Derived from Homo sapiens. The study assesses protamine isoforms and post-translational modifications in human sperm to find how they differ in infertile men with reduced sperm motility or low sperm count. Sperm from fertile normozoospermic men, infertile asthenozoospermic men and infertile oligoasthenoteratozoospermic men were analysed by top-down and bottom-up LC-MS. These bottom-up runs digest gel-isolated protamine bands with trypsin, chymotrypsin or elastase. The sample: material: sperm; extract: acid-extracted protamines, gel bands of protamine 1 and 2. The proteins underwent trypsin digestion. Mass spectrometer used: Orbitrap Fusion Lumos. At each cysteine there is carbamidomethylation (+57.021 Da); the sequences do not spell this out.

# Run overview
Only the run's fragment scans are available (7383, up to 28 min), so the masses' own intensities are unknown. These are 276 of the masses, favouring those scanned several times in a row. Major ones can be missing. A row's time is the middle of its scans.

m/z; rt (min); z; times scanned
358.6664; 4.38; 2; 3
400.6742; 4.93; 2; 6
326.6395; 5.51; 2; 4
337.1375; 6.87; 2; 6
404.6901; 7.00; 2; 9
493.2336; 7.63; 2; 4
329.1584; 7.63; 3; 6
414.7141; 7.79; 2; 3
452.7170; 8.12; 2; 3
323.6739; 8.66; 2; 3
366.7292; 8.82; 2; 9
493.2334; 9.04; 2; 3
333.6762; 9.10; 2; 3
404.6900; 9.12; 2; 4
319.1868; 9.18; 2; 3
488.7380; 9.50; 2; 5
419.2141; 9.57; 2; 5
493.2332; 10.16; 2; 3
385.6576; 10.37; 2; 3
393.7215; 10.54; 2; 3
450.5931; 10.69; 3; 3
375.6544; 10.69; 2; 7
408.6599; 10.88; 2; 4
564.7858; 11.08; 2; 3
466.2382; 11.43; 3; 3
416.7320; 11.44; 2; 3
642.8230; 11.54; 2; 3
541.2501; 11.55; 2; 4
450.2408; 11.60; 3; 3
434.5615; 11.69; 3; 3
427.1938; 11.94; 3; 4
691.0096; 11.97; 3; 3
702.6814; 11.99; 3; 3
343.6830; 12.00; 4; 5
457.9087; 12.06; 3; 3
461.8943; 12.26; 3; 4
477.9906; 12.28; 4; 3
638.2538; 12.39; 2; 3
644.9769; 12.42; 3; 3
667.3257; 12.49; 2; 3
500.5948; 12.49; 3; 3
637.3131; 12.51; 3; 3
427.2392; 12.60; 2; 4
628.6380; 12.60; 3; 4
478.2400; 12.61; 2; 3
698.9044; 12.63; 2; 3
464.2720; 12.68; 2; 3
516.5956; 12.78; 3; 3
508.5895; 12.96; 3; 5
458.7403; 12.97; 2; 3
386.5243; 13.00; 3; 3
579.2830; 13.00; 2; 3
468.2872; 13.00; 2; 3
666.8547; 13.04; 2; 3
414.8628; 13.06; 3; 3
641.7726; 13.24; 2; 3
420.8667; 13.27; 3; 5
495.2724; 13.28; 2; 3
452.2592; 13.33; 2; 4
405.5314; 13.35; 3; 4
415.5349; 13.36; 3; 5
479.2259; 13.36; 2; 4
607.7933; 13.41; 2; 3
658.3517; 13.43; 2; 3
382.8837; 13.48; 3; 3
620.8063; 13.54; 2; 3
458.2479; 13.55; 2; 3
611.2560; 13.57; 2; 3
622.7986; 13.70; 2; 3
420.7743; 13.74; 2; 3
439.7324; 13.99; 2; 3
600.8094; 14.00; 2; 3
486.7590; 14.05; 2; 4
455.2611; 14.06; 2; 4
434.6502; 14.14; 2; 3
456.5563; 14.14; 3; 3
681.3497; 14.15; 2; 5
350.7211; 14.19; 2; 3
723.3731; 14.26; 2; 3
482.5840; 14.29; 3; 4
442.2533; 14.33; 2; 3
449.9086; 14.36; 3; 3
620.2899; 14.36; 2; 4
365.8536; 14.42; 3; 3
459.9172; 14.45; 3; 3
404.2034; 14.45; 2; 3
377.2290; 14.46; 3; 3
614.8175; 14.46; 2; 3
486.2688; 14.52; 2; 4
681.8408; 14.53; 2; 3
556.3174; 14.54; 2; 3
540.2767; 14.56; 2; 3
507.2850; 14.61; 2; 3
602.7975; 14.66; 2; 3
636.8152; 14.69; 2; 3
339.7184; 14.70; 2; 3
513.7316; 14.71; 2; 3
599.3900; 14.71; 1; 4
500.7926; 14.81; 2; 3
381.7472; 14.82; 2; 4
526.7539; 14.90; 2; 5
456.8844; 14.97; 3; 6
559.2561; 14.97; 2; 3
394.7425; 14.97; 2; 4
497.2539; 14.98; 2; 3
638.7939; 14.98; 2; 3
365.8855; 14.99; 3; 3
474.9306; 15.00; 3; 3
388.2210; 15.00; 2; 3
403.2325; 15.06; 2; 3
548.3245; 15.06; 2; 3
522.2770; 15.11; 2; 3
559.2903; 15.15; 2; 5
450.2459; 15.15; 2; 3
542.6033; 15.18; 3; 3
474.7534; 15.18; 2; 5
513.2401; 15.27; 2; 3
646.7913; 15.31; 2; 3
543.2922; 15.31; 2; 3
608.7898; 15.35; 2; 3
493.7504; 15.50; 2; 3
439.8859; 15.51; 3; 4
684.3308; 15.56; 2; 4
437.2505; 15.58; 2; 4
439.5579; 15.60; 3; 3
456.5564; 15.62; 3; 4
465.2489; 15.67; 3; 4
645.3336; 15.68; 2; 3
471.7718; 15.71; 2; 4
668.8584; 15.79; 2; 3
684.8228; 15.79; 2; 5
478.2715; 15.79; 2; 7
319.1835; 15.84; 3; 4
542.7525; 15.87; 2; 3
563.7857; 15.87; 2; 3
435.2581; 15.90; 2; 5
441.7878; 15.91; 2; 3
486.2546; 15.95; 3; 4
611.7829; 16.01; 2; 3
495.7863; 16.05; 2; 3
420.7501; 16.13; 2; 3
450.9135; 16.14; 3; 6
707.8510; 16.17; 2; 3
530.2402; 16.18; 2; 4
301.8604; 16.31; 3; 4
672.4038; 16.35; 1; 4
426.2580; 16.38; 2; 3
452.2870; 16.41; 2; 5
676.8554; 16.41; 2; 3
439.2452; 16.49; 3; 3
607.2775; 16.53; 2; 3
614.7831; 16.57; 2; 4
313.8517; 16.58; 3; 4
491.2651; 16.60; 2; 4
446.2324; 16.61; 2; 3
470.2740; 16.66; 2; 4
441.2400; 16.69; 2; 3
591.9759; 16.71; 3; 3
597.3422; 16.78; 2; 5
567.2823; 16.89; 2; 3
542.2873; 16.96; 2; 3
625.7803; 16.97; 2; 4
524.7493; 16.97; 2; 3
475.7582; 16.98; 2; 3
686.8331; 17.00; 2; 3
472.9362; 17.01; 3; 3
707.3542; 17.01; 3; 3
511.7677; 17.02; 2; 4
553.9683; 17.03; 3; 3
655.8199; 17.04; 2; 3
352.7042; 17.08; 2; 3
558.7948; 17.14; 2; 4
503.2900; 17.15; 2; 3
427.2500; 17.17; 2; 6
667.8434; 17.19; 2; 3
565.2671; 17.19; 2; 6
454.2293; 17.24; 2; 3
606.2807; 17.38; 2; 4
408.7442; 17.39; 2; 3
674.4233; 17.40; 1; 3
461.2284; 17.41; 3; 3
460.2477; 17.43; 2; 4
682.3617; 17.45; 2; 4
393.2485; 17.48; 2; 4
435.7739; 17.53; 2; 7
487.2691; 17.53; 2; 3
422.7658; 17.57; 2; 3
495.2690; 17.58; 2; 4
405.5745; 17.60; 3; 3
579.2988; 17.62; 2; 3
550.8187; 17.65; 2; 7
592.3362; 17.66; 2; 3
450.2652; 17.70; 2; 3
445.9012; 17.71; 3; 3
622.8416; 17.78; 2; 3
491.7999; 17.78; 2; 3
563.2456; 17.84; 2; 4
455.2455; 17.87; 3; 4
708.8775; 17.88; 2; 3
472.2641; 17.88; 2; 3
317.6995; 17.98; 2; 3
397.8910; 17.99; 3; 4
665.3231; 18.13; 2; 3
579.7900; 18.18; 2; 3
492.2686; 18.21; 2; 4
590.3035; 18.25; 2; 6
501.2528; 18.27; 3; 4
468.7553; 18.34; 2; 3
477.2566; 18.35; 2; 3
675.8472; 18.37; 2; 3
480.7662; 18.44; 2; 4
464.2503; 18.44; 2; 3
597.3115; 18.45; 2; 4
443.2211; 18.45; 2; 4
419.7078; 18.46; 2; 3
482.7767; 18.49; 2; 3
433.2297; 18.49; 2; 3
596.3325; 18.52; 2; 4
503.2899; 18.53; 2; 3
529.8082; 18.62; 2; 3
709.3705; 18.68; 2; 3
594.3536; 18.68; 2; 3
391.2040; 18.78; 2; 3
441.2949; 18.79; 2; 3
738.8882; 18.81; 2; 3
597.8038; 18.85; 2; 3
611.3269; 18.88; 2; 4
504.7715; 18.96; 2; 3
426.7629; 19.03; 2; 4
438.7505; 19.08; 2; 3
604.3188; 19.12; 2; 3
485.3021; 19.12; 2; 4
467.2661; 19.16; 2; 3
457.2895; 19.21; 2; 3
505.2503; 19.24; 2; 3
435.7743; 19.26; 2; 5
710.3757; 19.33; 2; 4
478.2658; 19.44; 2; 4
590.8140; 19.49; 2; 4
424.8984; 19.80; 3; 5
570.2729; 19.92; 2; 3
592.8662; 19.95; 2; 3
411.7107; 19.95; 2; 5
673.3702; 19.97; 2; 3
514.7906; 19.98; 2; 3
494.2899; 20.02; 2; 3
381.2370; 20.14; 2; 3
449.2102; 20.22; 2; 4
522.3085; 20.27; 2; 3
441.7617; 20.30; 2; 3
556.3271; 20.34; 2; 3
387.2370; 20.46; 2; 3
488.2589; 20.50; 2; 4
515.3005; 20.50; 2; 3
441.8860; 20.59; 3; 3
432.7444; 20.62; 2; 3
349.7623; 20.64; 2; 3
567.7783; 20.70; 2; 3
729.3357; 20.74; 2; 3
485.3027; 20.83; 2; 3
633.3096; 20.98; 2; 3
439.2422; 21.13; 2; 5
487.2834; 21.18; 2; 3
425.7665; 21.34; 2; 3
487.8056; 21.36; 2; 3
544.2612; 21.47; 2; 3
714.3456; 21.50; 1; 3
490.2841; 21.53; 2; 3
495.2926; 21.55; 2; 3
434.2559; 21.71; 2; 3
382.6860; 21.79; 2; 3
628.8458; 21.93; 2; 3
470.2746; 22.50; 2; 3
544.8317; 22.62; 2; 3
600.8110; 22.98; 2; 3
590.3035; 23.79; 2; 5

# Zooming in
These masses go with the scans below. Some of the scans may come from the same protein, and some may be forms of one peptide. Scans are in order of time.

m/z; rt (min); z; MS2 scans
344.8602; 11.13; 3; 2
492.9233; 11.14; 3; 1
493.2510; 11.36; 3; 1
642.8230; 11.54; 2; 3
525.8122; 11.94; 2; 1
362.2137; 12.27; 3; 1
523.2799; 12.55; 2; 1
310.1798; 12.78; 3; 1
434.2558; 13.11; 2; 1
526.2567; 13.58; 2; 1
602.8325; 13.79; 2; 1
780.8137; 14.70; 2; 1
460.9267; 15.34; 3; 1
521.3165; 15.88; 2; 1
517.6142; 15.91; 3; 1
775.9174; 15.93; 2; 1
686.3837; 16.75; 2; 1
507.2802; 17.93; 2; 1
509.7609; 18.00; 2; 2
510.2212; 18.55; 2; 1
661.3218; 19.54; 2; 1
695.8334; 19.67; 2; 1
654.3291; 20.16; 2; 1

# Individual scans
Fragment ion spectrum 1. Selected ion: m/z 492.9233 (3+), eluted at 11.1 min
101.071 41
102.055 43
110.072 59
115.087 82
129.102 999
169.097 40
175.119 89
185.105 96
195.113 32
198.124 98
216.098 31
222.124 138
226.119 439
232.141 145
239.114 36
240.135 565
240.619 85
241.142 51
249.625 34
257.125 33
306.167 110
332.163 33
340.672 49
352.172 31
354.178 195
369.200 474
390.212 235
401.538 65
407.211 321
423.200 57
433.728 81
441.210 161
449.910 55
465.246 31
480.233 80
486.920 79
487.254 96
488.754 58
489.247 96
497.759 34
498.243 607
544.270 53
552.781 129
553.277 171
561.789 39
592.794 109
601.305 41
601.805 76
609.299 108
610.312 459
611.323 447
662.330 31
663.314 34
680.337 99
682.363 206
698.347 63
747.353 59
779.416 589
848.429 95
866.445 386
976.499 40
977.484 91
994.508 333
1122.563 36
Leading candidate: EKPQQSPAIEHGR (firm)
Source protein: Myeloid leukemia factor 1 (MLF1, P58340)
Peak labels: Q immonium = 101.071 | a1+ = 102.055 | H immonium = 110.072 | b3-H2O++ = 169.097 | y1+ = 175.119 | y3++ = 185.105 | int(PQ-CO) = 198.124 | int(QS) = 216.098 | int(PQ) = 226.119 | y2+ = 232.141 | b2-H2O+ = 240.135 | y4-H2O++ = 240.619 | y4++ = 249.625 | int(QQ) = 257.125 | b6-H2O++ = 340.672 | y3-NH3+ = 352.172 | int(PQQ) = 354.178 | y3+ = 369.200 | y7++ = 390.212 | y11+++ = 407.211 | b8++ = 433.728 | int(PQQS) = 441.210 | y12+++ = 449.910 | b4-H2O+ = 465.246 | y4-H2O+ = 480.233 | prec-H2O+++ = 486.920 | prec-H2O+++ 13C = 487.254 | y9-H2O++ = 488.754 | y9-NH3++ = 489.247 | y9++ = 497.759 | y4+ = 498.243 | y10-H2O++ = 552.781 | y10-NH3++ = 553.277 | y10++ = 561.789 | y11-H2O++ = 601.305 | y11-NH3++ = 601.805 | int(PQQSPA) = 609.299 | y11++ = 610.312 | b6-H2O+ = 680.337 | y6+ = 682.363 | b6+ = 698.347 | y7+ = 779.416 | b8-H2O+ = 848.429 | b8+ = 866.445 | y9-H2O+ = 976.499 | y9-NH3+ = 977.484 | y9+ = 994.508 | y10+ = 1122.563

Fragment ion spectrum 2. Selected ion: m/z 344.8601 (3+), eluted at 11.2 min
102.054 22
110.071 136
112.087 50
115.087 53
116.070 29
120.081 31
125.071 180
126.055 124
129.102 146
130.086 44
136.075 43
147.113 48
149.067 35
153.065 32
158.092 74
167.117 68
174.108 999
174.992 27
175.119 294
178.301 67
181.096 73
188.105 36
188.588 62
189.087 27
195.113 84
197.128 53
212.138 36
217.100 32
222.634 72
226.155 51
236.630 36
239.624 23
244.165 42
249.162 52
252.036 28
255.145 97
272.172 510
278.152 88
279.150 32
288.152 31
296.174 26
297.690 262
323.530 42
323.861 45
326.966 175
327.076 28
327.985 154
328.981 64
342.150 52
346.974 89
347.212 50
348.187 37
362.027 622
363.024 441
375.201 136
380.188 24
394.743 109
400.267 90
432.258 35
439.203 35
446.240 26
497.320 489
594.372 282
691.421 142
Leading candidate: M[+15.9949]PPPPPKPR (firm)
Source protein: Cylicin-1 (CYLC1, P35663)
Peak labels: R-NH3 immonium = 112.087 | y1-NH3+ = 158.092 | y1+ = 175.119 | b2-CH4SO+ = 181.096 | a2+ = 217.100 | y4++ = 249.162 | y2-NH3+ = 255.145 | y2+ = 272.172 | b3-CH4SO+ = 278.152 | y5++ = 297.690 | prec-CH4SO+++ = 323.530 | b3+ = 342.150 | b4-CH4SO+ = 375.201 | y7++ = 394.743 | y3+ = 400.267 | b4+ = 439.203 | y4+ = 497.320 | y5+ = 594.372 | y6+ = 691.421

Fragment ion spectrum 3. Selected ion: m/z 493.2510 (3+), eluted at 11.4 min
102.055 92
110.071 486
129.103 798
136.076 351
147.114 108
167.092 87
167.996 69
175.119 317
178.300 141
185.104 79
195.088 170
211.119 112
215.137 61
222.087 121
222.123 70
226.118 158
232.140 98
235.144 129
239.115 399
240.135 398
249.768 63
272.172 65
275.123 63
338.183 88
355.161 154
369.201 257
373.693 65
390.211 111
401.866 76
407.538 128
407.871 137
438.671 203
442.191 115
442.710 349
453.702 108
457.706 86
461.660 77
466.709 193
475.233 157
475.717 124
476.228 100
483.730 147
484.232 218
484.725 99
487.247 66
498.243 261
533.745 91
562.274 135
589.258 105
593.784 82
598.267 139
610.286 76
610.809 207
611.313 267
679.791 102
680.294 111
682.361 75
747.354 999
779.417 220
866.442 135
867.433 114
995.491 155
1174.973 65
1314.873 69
Relative to scan 1, the neutral mass is about 0.98 Da heavier. Recurring here: that scan's y1+, y2+, y3+, y3++, y4+, y6+, y7+ and y7++. Shifted by that mass, divided by the ion's charge: that scan's b8+ to 867.433, y9+ to 995.491, y10++ to 562.274, y11++ to 610.809, y11+++ to 407.538.
Leading candidate: EKPQQ[+0.9840]SPAIEHGR (fair) / EKPQ[+0.9840]QSPAIEHGR (speculative)
Positional isomers that this scan does not fully resolve.
Source protein: Myeloid leukemia factor 1 (MLF1, P58340)
Peak labels (best match): a1+ = 102.055 | H immonium = 110.071 | y1+ = 175.119 | y3++ = 185.104 | y2+ = 232.140 | b2-H2O+ = 240.135 | int(PQQ[+0.9840]) = 355.161 | y3+ = 369.201 | y7++ = 390.211 | y11+++ = 407.538 | y11+++ 13C = 407.871 | int(PQQ[+0.9840]S) = 442.191 | prec-H2O+++ = 487.247 | y4+ = 498.243 | y10++ = 562.274 | int(PQQ[+0.9840]SPA) = 610.286 | y11++ = 610.809 | y11++ 13C = 611.313 | y6+ = 682.361 | y7+ = 779.417 | y8+ = 866.442 | b8+ = 867.433 | y9+ = 995.491

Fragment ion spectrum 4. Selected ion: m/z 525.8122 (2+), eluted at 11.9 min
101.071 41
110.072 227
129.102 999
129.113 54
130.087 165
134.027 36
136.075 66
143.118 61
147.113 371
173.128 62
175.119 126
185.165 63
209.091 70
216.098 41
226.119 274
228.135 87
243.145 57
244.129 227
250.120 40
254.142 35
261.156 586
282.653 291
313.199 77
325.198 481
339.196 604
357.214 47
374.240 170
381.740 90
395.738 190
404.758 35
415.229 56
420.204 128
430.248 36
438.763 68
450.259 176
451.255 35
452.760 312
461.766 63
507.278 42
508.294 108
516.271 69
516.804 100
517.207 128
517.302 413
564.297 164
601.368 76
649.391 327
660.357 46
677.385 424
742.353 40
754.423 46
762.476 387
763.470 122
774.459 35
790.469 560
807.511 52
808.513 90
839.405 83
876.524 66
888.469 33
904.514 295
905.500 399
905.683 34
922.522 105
Leading candidate: RGVHGGILNK (firm)
Source protein: Profilin-3 (PFN3, P60673)
Peak labels: H immonium = 110.072 | y1-H2O+ = 129.102 | a1+ = 129.113 | y1-NH3+ = 130.087 | y1+ = 147.113 | int(LN) = 228.135 | y2-H2O+ = 243.145 | y2-NH3+ = 244.129 | b5++ = 254.142 | y2+ = 261.156 | b6++ = 282.653 | b3+ = 313.199 | b7++ = 339.196 | y3-NH3+ = 357.214 | y3+ = 374.240 | b8++ = 395.738 | b4+ = 450.259 | b9++ = 452.760 | b5+ = 507.278 | prec-H2O++ = 516.804 | prec-NH3++ = 517.302 | b6+ = 564.297 | y6+ = 601.368 | a7+ = 649.391 | b7-NH3+ = 660.357 | b7+ = 677.385 | a8+ = 762.476 | b8+ = 790.469 | b9+ = 904.514

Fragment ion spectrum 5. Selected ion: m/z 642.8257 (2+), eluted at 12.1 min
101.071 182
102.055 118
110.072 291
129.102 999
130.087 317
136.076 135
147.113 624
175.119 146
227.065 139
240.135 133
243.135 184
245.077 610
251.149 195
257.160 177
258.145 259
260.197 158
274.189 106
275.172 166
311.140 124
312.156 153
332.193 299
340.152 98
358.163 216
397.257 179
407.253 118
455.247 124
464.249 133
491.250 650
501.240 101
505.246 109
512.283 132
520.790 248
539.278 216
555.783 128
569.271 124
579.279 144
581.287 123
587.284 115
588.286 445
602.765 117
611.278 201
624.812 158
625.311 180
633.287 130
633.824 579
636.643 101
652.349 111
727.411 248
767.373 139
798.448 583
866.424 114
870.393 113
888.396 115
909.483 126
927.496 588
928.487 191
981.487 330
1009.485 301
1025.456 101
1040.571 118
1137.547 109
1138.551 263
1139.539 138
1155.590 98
Leading candidate: EDIEASKDHLK (firm)
Source protein: Sperm equatorial segment protein 1 (SPESP1, Q6UW49)
Peak labels: a1+ = 102.055 | H immonium = 110.072 | y1-H2O+ = 129.102 | y1-NH3+ = 130.087 | y1+ = 147.113 | b2-H2O+ = 227.065 | int(IE) = 243.135 | b2+ = 245.077 | int(HL) = 251.149 | y2+ = 260.197 | b3-H2O+ = 340.152 | b3+ = 358.163 | y3+ = 397.257 | y8-H2O++ = 455.247 | y8++ = 464.249 | y4+ = 512.283 | y9++ = 520.790 | prec-H2O++ = 633.824 | y6+ = 727.411 | y7+ = 798.448 | b8-H2O+ = 870.393 | b8+ = 888.396 | y8-H2O+ = 909.483 | y8+ = 927.496 | b9+ = 1025.456 | y9+ = 1040.571

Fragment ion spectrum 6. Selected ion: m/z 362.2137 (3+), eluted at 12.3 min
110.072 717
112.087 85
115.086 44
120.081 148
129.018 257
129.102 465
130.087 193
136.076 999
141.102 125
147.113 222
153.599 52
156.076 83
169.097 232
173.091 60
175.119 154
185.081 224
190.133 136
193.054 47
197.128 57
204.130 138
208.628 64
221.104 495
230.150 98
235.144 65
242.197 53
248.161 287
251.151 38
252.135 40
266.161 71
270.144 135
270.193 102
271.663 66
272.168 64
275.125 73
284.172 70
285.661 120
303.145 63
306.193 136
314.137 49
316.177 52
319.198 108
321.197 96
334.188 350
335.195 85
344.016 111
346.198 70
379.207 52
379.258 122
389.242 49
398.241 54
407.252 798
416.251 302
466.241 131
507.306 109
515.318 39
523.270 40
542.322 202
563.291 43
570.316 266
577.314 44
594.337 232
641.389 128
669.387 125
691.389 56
Leading candidate: RLHYVPATK (firm)
Source protein: L-amino-acid oxidase (IL4I1, Q96RQ9)
Peak labels: H immonium = 110.072 | R-NH3 immonium = 112.087 | y1-H2O+ = 129.102 | y1-NH3+ = 130.087 | Y immonium = 136.076 | int(PA-CO) = 141.102 | y1+ = 147.113 | int(PA) = 169.097 | int(AT) = 173.091 | int(VP) = 197.128 | b3++ = 204.130 | y4++ = 208.628 | y2-H2O+ = 230.150 | a2+ = 242.197 | y2+ = 248.161 | int(LH) = 251.151 | int(PAT-H2O) = 252.135 | int(PAT) = 270.144 | b2+ = 270.193 | b4++ = 285.661 | y3+ = 319.198 | b5++ = 335.195 | a3+ = 379.258 | b3-H2O+ = 389.242 | y4-H2O+ = 398.241 | b3+ = 407.252 | y4+ = 416.251 | y5+ = 515.318 | a4+ = 542.322 | b4+ = 570.316 | a5+ = 641.389 | b5+ = 669.387

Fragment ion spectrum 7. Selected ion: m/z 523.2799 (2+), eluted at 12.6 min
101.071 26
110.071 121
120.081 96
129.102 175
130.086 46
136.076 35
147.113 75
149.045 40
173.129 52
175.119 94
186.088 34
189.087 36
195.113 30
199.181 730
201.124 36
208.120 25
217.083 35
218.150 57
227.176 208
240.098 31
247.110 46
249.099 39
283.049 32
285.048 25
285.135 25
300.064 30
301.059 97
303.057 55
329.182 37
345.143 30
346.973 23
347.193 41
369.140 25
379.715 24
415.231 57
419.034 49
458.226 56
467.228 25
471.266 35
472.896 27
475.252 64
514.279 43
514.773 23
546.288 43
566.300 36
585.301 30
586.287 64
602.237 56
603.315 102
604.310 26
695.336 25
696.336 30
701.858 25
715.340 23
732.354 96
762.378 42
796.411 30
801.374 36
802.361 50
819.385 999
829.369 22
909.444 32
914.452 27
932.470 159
Leading candidate: LLSEQQEAK (firm)
Source protein: Leucine-rich repeat-containing protein 37B (LRRC37B, Q96QE4)
Peak labels: Q immonium = 101.071 | y1-H2O+ = 129.102 | y1-NH3+ = 130.086 | y1+ = 147.113 | int(SE-CO) = 189.087 | a2+ = 199.181 | y2-NH3+ = 201.124 | int(SE) = 217.083 | y2+ = 218.150 | b2+ = 227.176 | y3-H2O+ = 329.182 | int(SEQ) = 345.143 | y3+ = 347.193 | y4-NH3+ = 458.226 | y4+ = 475.252 | prec-H2O++ = 514.279 | y5-H2O+ = 585.301 | y5-NH3+ = 586.287 | y5+ = 603.315 | y6+ = 732.354 | y7-H2O+ = 801.374 | y7-NH3+ = 802.361 | y7+ = 819.385 | y8-H2O+ = 914.452 | y8+ = 932.470

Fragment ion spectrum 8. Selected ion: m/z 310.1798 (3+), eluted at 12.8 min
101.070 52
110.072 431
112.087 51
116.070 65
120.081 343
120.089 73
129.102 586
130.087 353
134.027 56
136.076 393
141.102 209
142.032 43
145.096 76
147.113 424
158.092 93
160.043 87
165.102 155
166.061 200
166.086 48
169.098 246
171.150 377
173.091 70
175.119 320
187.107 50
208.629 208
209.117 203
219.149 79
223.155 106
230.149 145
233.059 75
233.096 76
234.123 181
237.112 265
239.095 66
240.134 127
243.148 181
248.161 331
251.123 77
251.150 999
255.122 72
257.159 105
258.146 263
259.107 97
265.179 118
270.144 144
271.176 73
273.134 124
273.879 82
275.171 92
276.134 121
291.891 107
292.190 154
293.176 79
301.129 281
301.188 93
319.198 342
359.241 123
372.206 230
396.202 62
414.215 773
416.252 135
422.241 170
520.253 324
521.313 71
Against scan 6, the neutral mass is about 156.10 Da lighter. Shared peaks include that scan's y1+, y2+, y3+, y4+ and y4++. Shifted by that mass: that scan's b3+ to 251.150 (b2+ here), b4+ to 414.215 (b3+ here).
Leading candidate: LHYVPATK (firm)
Source protein: L-amino-acid oxidase (IL4I1, Q96RQ9)
Peak labels: H immonium = 110.072 | y2-NH3++ = 116.070 | y1-H2O+ = 129.102 | y1-NH3+ = 130.087 | Y immonium = 136.076 | y1+ = 147.113 | y4++ = 208.629 | a2+ = 223.155 | y2-H2O+ = 230.149 | y2+ = 248.161 | b2+ = 251.150 | int(PAT) = 270.144 | y3-H2O+ = 301.188 | y3+ = 319.198 | b3-H2O+ = 396.202 | b3+ = 414.215 | y4+ = 416.252

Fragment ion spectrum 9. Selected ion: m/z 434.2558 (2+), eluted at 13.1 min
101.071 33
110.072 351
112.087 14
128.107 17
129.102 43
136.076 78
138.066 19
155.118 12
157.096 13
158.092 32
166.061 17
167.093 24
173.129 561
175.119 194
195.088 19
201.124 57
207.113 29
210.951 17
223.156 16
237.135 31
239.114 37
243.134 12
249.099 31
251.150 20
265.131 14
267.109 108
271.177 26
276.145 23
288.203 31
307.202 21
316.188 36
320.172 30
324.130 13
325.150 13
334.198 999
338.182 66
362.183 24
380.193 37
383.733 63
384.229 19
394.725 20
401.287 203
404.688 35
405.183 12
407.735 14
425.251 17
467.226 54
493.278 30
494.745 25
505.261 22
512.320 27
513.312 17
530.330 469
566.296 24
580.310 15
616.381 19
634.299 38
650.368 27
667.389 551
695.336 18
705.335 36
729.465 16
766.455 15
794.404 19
Leading candidate: TVHELIR (firm)
Source protein: Profilin-3 (PFN3, P60673)
Peak labels: H immonium = 110.072 | R-NH3 immonium = 112.087 | y1-NH3+ = 158.092 | a2+ = 173.129 | y1+ = 175.119 | b2+ = 201.124 | int(VH) = 237.135 | int(HE-CO) = 239.114 | int(EL) = 243.134 | int(HE-H2O) = 249.099 | int(HE) = 267.109 | y2-NH3+ = 271.177 | y2+ = 288.203 | b3-H2O+ = 320.172 | y5++ = 334.198 | b3+ = 338.182 | int(HEL-H2O) = 362.183 | int(HEL) = 380.193 | y6++ = 383.733 | y3+ = 401.287 | prec-H2O++ = 425.251 | b4+ = 467.226 | int(HELI) = 493.278 | y4-H2O+ = 512.320 | y4+ = 530.330 | b5+ = 580.310 | y5-NH3+ = 650.368 | y5+ = 667.389 | y6+ = 766.455

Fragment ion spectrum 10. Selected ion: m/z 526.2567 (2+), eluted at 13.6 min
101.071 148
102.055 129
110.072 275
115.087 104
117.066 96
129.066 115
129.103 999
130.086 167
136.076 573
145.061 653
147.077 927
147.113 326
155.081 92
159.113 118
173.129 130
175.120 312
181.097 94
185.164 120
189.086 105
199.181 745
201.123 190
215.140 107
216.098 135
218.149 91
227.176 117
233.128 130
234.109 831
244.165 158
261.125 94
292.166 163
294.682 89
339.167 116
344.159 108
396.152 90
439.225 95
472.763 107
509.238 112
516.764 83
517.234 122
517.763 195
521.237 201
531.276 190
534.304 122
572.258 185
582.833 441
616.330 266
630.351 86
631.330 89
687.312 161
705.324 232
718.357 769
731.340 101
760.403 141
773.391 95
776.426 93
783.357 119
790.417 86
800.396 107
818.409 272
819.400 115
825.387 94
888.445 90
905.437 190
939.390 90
Leading candidate: YKDNPSISGA (firm)
Source protein: Leucine-rich repeat-containing protein 37B (LRRC37B, Q96QE4)
Peak labels: y2-H2O+ = 129.066 | Y immonium = 136.076 | y2+ = 147.077 | y3-H2O+ = 216.098 | y3+ = 234.109 | b2+ = 292.166 | b6-H2O++ = 344.159 | b4+ = 521.237 | y6+ = 531.276 | b6-H2O+ = 687.312 | b6+ = 705.324 | b7-H2O+ = 800.396 | b7+ = 818.409 | y9+ = 888.445 | b8+ = 905.437

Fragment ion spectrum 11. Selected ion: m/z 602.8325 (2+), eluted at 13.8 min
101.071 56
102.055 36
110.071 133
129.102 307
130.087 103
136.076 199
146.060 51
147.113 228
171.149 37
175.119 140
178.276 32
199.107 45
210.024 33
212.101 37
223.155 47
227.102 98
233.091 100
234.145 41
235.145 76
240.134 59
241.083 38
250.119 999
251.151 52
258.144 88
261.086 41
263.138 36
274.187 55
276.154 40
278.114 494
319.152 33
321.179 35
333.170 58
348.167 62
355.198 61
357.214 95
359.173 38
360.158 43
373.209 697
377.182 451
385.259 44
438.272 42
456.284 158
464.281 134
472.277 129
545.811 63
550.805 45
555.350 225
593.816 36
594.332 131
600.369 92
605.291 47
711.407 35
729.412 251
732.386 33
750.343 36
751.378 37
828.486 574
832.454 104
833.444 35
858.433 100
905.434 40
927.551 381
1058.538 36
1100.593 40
Leading candidate: NYVVEKVPEK (firm)
Source protein: L-amino-acid oxidase (IL4I1, Q96RQ9)
Peak labels: E immonium = 102.055 | y1-H2O+ = 129.102 | y1-NH3+ = 130.087 | Y immonium = 136.076 | y1+ = 147.113 | int(PE-CO) = 199.107 | int(PE) = 227.102 | int(YV-CO) = 235.145 | a2+ = 250.119 | y2-H2O+ = 258.144 | b2-NH3+ = 261.086 | int(YV) = 263.138 | y2+ = 276.154 | b2+ = 278.114 | y3-H2O+ = 355.198 | int(VEK) = 357.214 | b3-H2O+ = 359.173 | b3-NH3+ = 360.158 | y3+ = 373.209 | b3+ = 377.182 | int(VVEK) = 456.284 | y8++ = 464.281 | y4+ = 472.277 | y9++ = 545.811 | prec-H2O++ = 593.816 | y5+ = 600.369 | b5+ = 605.291 | y6-H2O+ = 711.407 | y6+ = 729.412 | y7+ = 828.486 | b7+ = 832.454 | y8+ = 927.551 | b9+ = 1058.538

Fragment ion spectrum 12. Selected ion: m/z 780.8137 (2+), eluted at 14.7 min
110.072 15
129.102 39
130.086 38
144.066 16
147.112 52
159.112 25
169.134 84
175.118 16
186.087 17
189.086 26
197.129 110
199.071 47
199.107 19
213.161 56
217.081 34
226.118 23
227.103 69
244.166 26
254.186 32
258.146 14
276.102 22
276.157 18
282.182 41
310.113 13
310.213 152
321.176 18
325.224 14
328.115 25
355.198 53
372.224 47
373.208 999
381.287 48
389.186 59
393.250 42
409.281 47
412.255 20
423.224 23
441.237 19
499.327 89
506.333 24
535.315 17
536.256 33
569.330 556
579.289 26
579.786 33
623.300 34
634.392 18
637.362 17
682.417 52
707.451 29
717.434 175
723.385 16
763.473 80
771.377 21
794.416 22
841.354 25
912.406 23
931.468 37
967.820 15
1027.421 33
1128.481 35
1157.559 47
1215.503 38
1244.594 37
Leading candidate: DTESTDAEFDESSK (good)
Source protein: Cylicin-1 (CYLC1, P35663)
Peak labels: y1-H2O+ = 129.102 | y1-NH3+ = 130.086 | y1+ = 147.112 | a2+ = 189.086 | b2-H2O+ = 199.071 | b2+ = 217.081 | y3+ = 321.176 | b3-H2O+ = 328.115 | y7+ = 841.354 | y8+ = 912.406 | y9+ = 1027.421 | y10+ = 1128.481 | y11+ = 1215.503

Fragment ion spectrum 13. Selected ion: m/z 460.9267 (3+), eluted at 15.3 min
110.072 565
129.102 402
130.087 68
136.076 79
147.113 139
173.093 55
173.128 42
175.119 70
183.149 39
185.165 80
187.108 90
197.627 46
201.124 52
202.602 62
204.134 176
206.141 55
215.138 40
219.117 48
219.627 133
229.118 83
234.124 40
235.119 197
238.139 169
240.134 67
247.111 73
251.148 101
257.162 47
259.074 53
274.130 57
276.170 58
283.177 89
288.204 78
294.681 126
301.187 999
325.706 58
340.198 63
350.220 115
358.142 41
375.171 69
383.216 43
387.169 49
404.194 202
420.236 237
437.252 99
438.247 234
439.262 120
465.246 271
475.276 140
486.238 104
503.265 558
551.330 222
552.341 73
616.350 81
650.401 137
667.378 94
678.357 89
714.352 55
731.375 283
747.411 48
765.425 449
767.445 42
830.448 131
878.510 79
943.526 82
Leading candidate: KQM[+15.9949]VIDVLHPGK (firm)
Source protein: Small ribosomal subunit protein eS24 (RPS24, P62847)
Peak labels: H immonium = 110.072 | y1-H2O+ = 129.102 | y1-NH3+ = 130.087 | y1+ = 147.113 | y2-NH3+ = 187.108 | int(ID-CO) = 201.124 | b3++ = 202.602 | y2+ = 204.134 | int(M[+15.9949]V-CO) = 219.117 | y4++ = 219.627 | int(ID) = 229.118 | int(HP) = 235.119 | b2-NH3+ = 240.134 | int(M[+15.9949]V) = 247.111 | int(LH) = 251.148 | b2+ = 257.162 | y5++ = 276.170 | y3-H2O+ = 283.177 | y3+ = 301.187 | y6++ = 325.706 | b3-CH4SO+ = 340.198 | int(VLH) = 350.220 | int(QM[+15.9949]V) = 375.171 | y7++ = 383.216 | b3-NH3+ = 387.169 | b3+ = 404.194 | y4-H2O+ = 420.236 | y4+ = 438.247 | int(DVLH) = 465.246 | b4-NH3+ = 486.238 | b4+ = 503.265 | y5+ = 551.330 | b5+ = 616.350 | y6+ = 650.401 | b6-CH4SO+ = 667.378 | b6-NH3+ = 714.352 | b6+ = 731.375 | y7-H2O+ = 747.411 | y7+ = 765.425 | b7+ = 830.448 | y8+ = 878.510 | b8+ = 943.526

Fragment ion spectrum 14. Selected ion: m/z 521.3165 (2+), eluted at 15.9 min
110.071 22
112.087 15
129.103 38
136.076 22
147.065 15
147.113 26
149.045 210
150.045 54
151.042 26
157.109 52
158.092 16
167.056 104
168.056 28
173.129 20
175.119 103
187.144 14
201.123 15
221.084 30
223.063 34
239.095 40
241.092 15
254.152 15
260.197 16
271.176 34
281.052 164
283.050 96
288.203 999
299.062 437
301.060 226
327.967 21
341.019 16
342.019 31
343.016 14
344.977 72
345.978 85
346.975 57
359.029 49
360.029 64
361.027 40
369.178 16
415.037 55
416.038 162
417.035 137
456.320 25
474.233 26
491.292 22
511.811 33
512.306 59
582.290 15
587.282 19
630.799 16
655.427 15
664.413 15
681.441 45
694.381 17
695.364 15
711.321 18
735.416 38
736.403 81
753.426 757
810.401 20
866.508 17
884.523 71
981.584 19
Leading candidate: RPLTVADIR via the M+1 peak (tentative)
Source protein: Cilia- and flagella-associated protein 77 (CFAP77, Q6ZQR2), if the peptide is right
Peak labels: R-NH3 immonium = 112.087 | y1-H2O+ = 157.109 | y1-NH3+ = 158.092 | int(TV-CO) = 173.129 | y1+ = 175.119 | int(TV) = 201.123 | y2-NH3+ = 271.176 | y2+ = 288.203 | prec-H2O++ = 511.811 | prec-NH3++ = 512.306 | b7-H2O+ = 735.416 | b7-NH3+ = 736.403 | b7+ = 753.426 | b8+ = 866.508 | y8+ = 884.523

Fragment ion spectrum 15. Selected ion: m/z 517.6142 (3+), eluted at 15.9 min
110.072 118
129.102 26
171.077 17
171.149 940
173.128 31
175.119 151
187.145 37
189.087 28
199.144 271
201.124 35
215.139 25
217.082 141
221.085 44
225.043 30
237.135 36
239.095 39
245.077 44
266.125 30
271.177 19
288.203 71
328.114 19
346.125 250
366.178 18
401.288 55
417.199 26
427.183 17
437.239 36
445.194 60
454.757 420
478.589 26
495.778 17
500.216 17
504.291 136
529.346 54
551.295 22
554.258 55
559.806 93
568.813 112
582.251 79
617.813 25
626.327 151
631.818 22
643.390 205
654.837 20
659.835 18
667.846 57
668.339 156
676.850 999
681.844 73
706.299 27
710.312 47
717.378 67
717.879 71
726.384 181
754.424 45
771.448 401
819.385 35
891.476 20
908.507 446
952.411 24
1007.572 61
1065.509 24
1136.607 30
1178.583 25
Leading candidate: VVTDEVHQNQILR (firm)
Source protein: Protein CFAP144P1 (CFAP144P1, Q6ZVS7)
Peak labels: H immonium = 110.072 | a2+ = 171.149 | int(VT-CO) = 173.128 | y1+ = 175.119 | int(TD-CO) = 189.087 | b2+ = 199.144 | int(VT) = 201.124 | int(TD) = 217.082 | int(VH) = 237.135 | int(DE) = 245.077 | int(HQ) = 266.125 | y2-NH3+ = 271.177 | y2+ = 288.203 | int(TDE-H2O) = 328.114 | int(TDE) = 346.125 | int(EVH) = 366.178 | y3+ = 401.288 | int(VTDE) = 445.194 | y7++ = 454.757 | y8-NH3++ = 495.778 | y8++ = 504.291 | y4+ = 529.346 | y9-H2O++ = 559.806 | y9++ = 568.813 | y10-NH3++ = 617.813 | y10++ = 626.327 | y5+ = 643.390 | y11-H2O++ = 667.846 | y11-NH3++ = 668.339 | y11++ = 676.850 | y12-H2O++ = 717.378 | y12-H2O++ 13C = 717.879 | y12++ = 726.384 | y6-NH3+ = 754.424 | y6+ = 771.448 | y7-NH3+ = 891.476 | y7+ = 908.507 | y8+ = 1007.572

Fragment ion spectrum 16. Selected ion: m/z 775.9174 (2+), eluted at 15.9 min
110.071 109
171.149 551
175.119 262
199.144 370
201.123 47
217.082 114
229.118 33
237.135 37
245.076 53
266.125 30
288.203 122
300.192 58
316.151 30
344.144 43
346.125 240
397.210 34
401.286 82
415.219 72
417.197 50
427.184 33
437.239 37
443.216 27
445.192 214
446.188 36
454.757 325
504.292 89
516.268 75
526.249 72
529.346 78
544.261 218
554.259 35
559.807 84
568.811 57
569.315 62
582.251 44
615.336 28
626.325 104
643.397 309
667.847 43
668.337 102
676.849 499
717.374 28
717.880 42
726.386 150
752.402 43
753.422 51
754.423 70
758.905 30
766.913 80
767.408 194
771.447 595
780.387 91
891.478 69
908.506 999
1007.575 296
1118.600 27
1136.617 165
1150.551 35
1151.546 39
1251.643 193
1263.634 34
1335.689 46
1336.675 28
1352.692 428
Same neutral mass as scan 15, at another charge and at about the same time. The peaks in common include scan 15's y7+, y7++, y8+, y8++, y9++, y10++, y11++ and y12++.
Leading candidate: VVTDEVHQNQILR (firm)
Source protein: Protein CFAP144P1 (CFAP144P1, Q6ZVS7)
Peak labels: H immonium = 110.071 | a2+ = 171.149 | y1+ = 175.119 | b2+ = 199.144 | int(VT) = 201.123 | int(TD) = 217.082 | int(EV) = 229.118 | int(VH) = 237.135 | int(DE) = 245.076 | int(HQ) = 266.125 | y2+ = 288.203 | b3+ = 300.192 | int(VTD) = 316.151 | int(DEV) = 344.144 | int(TDE) = 346.125 | b4-H2O+ = 397.210 | y3+ = 401.286 | b4+ = 415.219 | int(VTDE) = 445.192 | y7++ = 454.757 | y8++ = 504.292 | a5+ = 516.268 | b5-H2O+ = 526.249 | y4+ = 529.346 | b5+ = 544.261 | y9-H2O++ = 559.807 | y9++ = 568.811 | y9++ 13C = 569.315 | y10++ = 626.325 | y11-H2O++ = 667.847 | y11-NH3++ = 668.337 | y11++ = 676.849 | y12-H2O++ = 717.374 | y12-H2O++ 13C = 717.880 | y12++ = 726.386 | y6-NH3+ = 754.423 | prec-H2O++ = 766.913 | prec-NH3++ = 767.408 | y6+ = 771.447 | b7+ = 780.387 | y7-NH3+ = 891.478 | y7+ = 908.506 | y8+ = 1007.575 | y9-H2O+ = 1118.600 | y9+ = 1136.617 | b10+ = 1150.551 | b10+ 13C = 1151.546 | y10+ = 1251.643 | b11+ = 1263.634 | y11+ = 1352.692

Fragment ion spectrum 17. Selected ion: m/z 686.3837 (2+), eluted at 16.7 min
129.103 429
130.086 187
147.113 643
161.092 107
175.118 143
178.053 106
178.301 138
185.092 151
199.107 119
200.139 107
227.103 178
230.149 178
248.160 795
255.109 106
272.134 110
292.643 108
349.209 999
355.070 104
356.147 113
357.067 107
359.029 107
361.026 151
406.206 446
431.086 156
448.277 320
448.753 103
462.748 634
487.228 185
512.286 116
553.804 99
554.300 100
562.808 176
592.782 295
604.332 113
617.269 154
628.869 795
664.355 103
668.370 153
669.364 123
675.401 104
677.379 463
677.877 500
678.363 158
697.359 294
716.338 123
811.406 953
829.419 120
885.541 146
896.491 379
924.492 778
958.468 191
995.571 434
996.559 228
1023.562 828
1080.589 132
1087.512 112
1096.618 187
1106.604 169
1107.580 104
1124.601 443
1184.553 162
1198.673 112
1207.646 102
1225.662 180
Leading candidate: DRQSPINIVTTK (firm)
Source protein: Carbonic anhydrase 4 (CA4, P22748)
Peak labels: y1-H2O+ = 129.103 | y1-NH3+ = 130.086 | y1+ = 147.113 | int(SP) = 185.092 | y2-H2O+ = 230.149 | y2+ = 248.160 | b2-NH3+ = 255.109 | b2+ = 272.134 | y3+ = 349.209 | b7++ = 406.206 | y4+ = 448.277 | b8++ = 462.748 | b4+ = 487.228 | b9++ = 512.286 | b10-H2O++ = 553.804 | b10-NH3++ = 554.300 | b10++ = 562.808 | b11-H2O++ = 604.332 | y11++ = 628.869 | a6+ = 669.364 | y6+ = 675.401 | prec-H2O++ = 677.379 | prec-NH3++ = 677.877 | b6+ = 697.359 | b7+ = 811.406 | y8+ = 885.541 | a8+ = 896.491 | b8+ = 924.492 | b9+ = 1023.562 | a10+ = 1096.618 | b10-H2O+ = 1106.604 | b10-NH3+ = 1107.580 | b10+ = 1124.601 | b11-H2O+ = 1207.646 | b11+ = 1225.662

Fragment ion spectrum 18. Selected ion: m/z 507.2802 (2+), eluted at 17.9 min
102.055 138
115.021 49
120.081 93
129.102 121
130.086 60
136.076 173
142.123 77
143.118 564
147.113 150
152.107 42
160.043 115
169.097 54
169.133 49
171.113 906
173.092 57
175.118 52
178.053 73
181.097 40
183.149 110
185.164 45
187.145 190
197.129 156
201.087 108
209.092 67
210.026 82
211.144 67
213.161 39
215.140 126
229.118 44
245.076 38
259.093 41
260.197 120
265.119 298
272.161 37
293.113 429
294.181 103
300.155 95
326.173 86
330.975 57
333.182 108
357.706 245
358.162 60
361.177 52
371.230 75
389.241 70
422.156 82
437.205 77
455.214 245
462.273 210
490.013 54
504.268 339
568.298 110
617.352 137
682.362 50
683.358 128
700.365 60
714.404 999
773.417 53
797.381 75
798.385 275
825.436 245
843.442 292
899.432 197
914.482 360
Leading candidate: VAEPIDELK (firm)
Source protein: Spermatogenesis-associated protein 17 (SPATA17, Q96L03)
Peak labels: E immonium = 102.055 | y1-H2O+ = 129.102 | y1-NH3+ = 130.086 | a2+ = 143.118 | y1+ = 147.113 | b2+ = 171.113 | int(AE-CO) = 173.092 | int(PI-CO) = 183.149 | int(AE) = 201.087 | int(PI) = 211.144 | int(ID) = 229.118 | int(DE) = 245.076 | y2+ = 260.197 | a3+ = 272.161 | b3+ = 300.155 | int(PID) = 326.173 | y6++ = 357.706 | int(IDE) = 358.162 | y3-H2O+ = 371.230 | y3+ = 389.241 | int(EPID) = 455.214 | y4+ = 504.268 | int(PIDEL) = 568.298 | y5+ = 617.352 | y6+ = 714.404 | y7-H2O+ = 825.436 | y7+ = 843.442 | y8+ = 914.482

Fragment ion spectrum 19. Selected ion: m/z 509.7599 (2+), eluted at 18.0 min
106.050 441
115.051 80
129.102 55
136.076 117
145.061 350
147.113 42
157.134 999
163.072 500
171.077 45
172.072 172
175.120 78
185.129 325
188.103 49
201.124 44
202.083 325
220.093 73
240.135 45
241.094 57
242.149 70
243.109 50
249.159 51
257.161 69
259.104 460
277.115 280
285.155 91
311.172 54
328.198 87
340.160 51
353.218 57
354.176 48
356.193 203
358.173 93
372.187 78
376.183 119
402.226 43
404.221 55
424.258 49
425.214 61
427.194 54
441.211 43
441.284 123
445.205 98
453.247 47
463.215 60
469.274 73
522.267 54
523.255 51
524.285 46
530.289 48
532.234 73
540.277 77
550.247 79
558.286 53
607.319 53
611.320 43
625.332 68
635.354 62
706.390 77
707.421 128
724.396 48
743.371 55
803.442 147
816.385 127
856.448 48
Leading candidate: no peptide assigned

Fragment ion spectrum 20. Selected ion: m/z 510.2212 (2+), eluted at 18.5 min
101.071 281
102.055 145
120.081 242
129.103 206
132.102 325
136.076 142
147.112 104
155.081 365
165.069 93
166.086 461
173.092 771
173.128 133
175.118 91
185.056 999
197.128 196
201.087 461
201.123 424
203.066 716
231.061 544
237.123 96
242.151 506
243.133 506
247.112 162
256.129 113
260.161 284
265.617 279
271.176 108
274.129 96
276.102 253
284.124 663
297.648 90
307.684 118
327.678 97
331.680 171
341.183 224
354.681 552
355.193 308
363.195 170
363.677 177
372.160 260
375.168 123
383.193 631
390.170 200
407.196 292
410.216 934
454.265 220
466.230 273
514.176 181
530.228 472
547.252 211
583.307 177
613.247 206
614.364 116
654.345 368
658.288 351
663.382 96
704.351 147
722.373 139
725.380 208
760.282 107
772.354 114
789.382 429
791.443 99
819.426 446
Leading candidate: DDPGEVM[+15.9949]QL (firm)
Source protein: Isoform Polluks of Mitochondrial sheath formation-associated protein (MISFA, A0A0U1RRN3-2)
Peak labels: Q immonium = 101.071 | E immonium = 102.055 | y1+ = 132.102 | a2+ = 203.066 | b2+ = 231.061 | y2-H2O+ = 242.151 | y2-NH3+ = 243.133 | y2+ = 260.161 | int(PGE) = 284.124 | int(VM[+15.9949]Q) = 375.168 | int(PGEV) = 383.193 | y3-NH3+ = 390.170 | y3+ = 407.196 | b5+ = 514.176 | int(PGEVM[+15.9949]) = 530.228 | b6+ = 613.247 | int(PGEVM[+15.9949]Q) = 658.288 | y7-CH4SO+ = 725.380 | b7+ = 760.282 | y7-NH3+ = 772.354 | y7+ = 789.382

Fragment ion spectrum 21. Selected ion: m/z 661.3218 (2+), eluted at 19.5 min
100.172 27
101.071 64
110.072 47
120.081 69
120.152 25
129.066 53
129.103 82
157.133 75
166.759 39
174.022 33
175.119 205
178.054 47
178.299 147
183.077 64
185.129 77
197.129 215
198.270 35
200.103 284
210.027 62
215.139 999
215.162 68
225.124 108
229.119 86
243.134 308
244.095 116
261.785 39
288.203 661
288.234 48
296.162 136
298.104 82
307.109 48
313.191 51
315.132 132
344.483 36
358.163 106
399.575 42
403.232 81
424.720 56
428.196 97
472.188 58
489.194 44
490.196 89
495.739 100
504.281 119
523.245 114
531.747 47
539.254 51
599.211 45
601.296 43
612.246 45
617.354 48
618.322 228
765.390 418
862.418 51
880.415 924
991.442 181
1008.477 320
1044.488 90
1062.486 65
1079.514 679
Leading candidate: EIAQDFNTDLR (firm)
Source protein: Histone H3.3C (H3-5, Q6NXT2)
Peak labels: Q immonium = 101.071 | F immonium = 120.081 | int(IA-CO) = 157.133 | y1+ = 175.119 | int(IA) = 185.129 | int(AQ) = 200.103 | a2+ = 215.139 | b2-H2O+ = 225.124 | int(DL) = 229.119 | b2+ = 243.134 | int(QD) = 244.095 | y2+ = 288.203 | b3-H2O+ = 296.162 | int(AQD) = 315.132 | y3+ = 403.232 | y8-H2O++ = 495.739 | y4+ = 504.281 | y9-NH3++ = 531.747 | y5-NH3+ = 601.296 | y5+ = 618.322 | y6+ = 765.390 | y7+ = 880.415 | y8-NH3+ = 991.442 | y8+ = 1008.477 | y9-NH3+ = 1062.486 | y9+ = 1079.514

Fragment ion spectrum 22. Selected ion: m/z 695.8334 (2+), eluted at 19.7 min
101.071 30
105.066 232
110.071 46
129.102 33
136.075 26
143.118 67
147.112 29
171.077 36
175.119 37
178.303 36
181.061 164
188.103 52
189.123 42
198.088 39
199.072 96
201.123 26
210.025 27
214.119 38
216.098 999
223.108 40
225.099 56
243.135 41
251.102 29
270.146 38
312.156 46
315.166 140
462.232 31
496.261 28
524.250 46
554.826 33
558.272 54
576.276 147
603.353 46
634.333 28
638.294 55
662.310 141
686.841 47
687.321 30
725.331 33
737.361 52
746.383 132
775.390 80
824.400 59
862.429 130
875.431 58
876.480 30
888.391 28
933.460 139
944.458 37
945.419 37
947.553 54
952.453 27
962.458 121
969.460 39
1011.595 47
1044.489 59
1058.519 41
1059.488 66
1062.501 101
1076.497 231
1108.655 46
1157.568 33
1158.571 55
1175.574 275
Leading candidate: SQPESKASNFAQP (firm)
Source protein: Leucine-rich repeat transmembrane protein CCDC168 (CCDC168, Q8NDH2)
Peak labels: Q immonium = 101.071 | a2+ = 188.103 | b2-H2O+ = 198.088 | b2-NH3+ = 199.072 | b2+ = 216.098 | y3+ = 315.166 | y4+ = 462.232 | y5+ = 576.276 | b12++ = 638.294 | prec-NH3++ = 687.321 | y8+ = 862.429 | b10-NH3+ = 1059.488 | b10+ = 1076.497 | y11-H2O+ = 1157.568 | y11+ = 1175.574

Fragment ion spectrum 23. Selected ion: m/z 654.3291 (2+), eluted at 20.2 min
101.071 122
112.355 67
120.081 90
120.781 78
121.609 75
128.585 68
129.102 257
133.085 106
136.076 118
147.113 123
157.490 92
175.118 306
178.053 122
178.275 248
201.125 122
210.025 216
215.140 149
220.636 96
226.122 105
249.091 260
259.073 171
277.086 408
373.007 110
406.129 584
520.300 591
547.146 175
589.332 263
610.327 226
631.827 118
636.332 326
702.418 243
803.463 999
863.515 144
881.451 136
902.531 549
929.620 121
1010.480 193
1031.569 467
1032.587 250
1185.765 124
Leading candidate: M[+15.9949]EEVTLSEVVR (firm)
Source protein: Protein FAM170A (FAM170A, A1A519)
Peak labels: y1+ = 175.118 | int(VT) = 201.125 | int(TL) = 215.140 | a2+ = 249.091 | b2-H2O+ = 259.073 | b2+ = 277.086 | b3+ = 406.129 | y5+ = 589.332 | y6+ = 702.418 | y7+ = 803.463 | y8+ = 902.531 | y9+ = 1031.569

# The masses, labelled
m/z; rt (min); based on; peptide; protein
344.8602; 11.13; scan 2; M[+15.9949]PPPPPKPR; CYLC1
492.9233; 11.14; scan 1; EKPQQSPAIEHGR; MLF1
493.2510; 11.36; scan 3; EKPQQ[+0.9840]SPAIEHGR (site uncertain); MLF1
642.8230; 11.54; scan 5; EDIEASKDHLK; SPESP1
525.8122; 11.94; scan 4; RGVHGGILNK; PFN3
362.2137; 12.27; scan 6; RLHYVPATK; IL4I1
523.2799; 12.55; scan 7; LLSEQQEAK; LRRC37B
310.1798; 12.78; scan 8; LHYVPATK; IL4I1
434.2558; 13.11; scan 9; TVHELIR; PFN3
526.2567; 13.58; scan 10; YKDNPSISGA; LRRC37B
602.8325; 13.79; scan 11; NYVVEKVPEK; IL4I1
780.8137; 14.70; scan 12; DTESTDAEFDESSK; CYLC1
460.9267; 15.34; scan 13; KQM[+15.9949]VIDVLHPGK; RPS24
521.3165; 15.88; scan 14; RPLTVADIR via the M+1 peak (only a guess); CFAP77, if the peptide is right
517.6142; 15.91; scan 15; VVTDEVHQNQILR; CFAP144P1
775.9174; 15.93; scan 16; VVTDEVHQNQILR; CFAP144P1
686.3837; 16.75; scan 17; DRQSPINIVTTK; CA4
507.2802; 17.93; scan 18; VAEPIDELK; SPATA17
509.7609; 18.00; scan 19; unknown; -
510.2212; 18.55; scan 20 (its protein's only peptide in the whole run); DDPGEVM[+15.9949]QL; MISFA (rests on one peptide)
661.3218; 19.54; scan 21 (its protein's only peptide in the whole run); EIAQDFNTDLR; H3-5 (rests on one peptide)
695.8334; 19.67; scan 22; SQPESKASNFAQP; CCDC168
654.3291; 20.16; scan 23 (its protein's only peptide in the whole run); M[+15.9949]EEVTLSEVVR; FAM170A (rests on one peptide)

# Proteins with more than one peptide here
- Scans 2 and 12: 2 peptides of Cylicin-1 (CYLC1, P35663). These scans cover residues 516-529 and 629-637 of its 651 residues.
- Scans 4 and 9: 2 peptides of Profilin-3 (PFN3, P60673). These scans cover residues 114-130 of its 137 residues.
- Scans 6, 8 and 11: 3 peptides of L-amino-acid oxidase (IL4I1, Q96RQ9). These scans cover residues 156-165 and 346-354 of its 567 residues.
- Scans 7 and 10: 2 peptides of Leucine-rich repeat-containing protein 37B (LRRC37B, Q96QE4). These scans cover residues 852-860 and 938-947 of its 947 residues.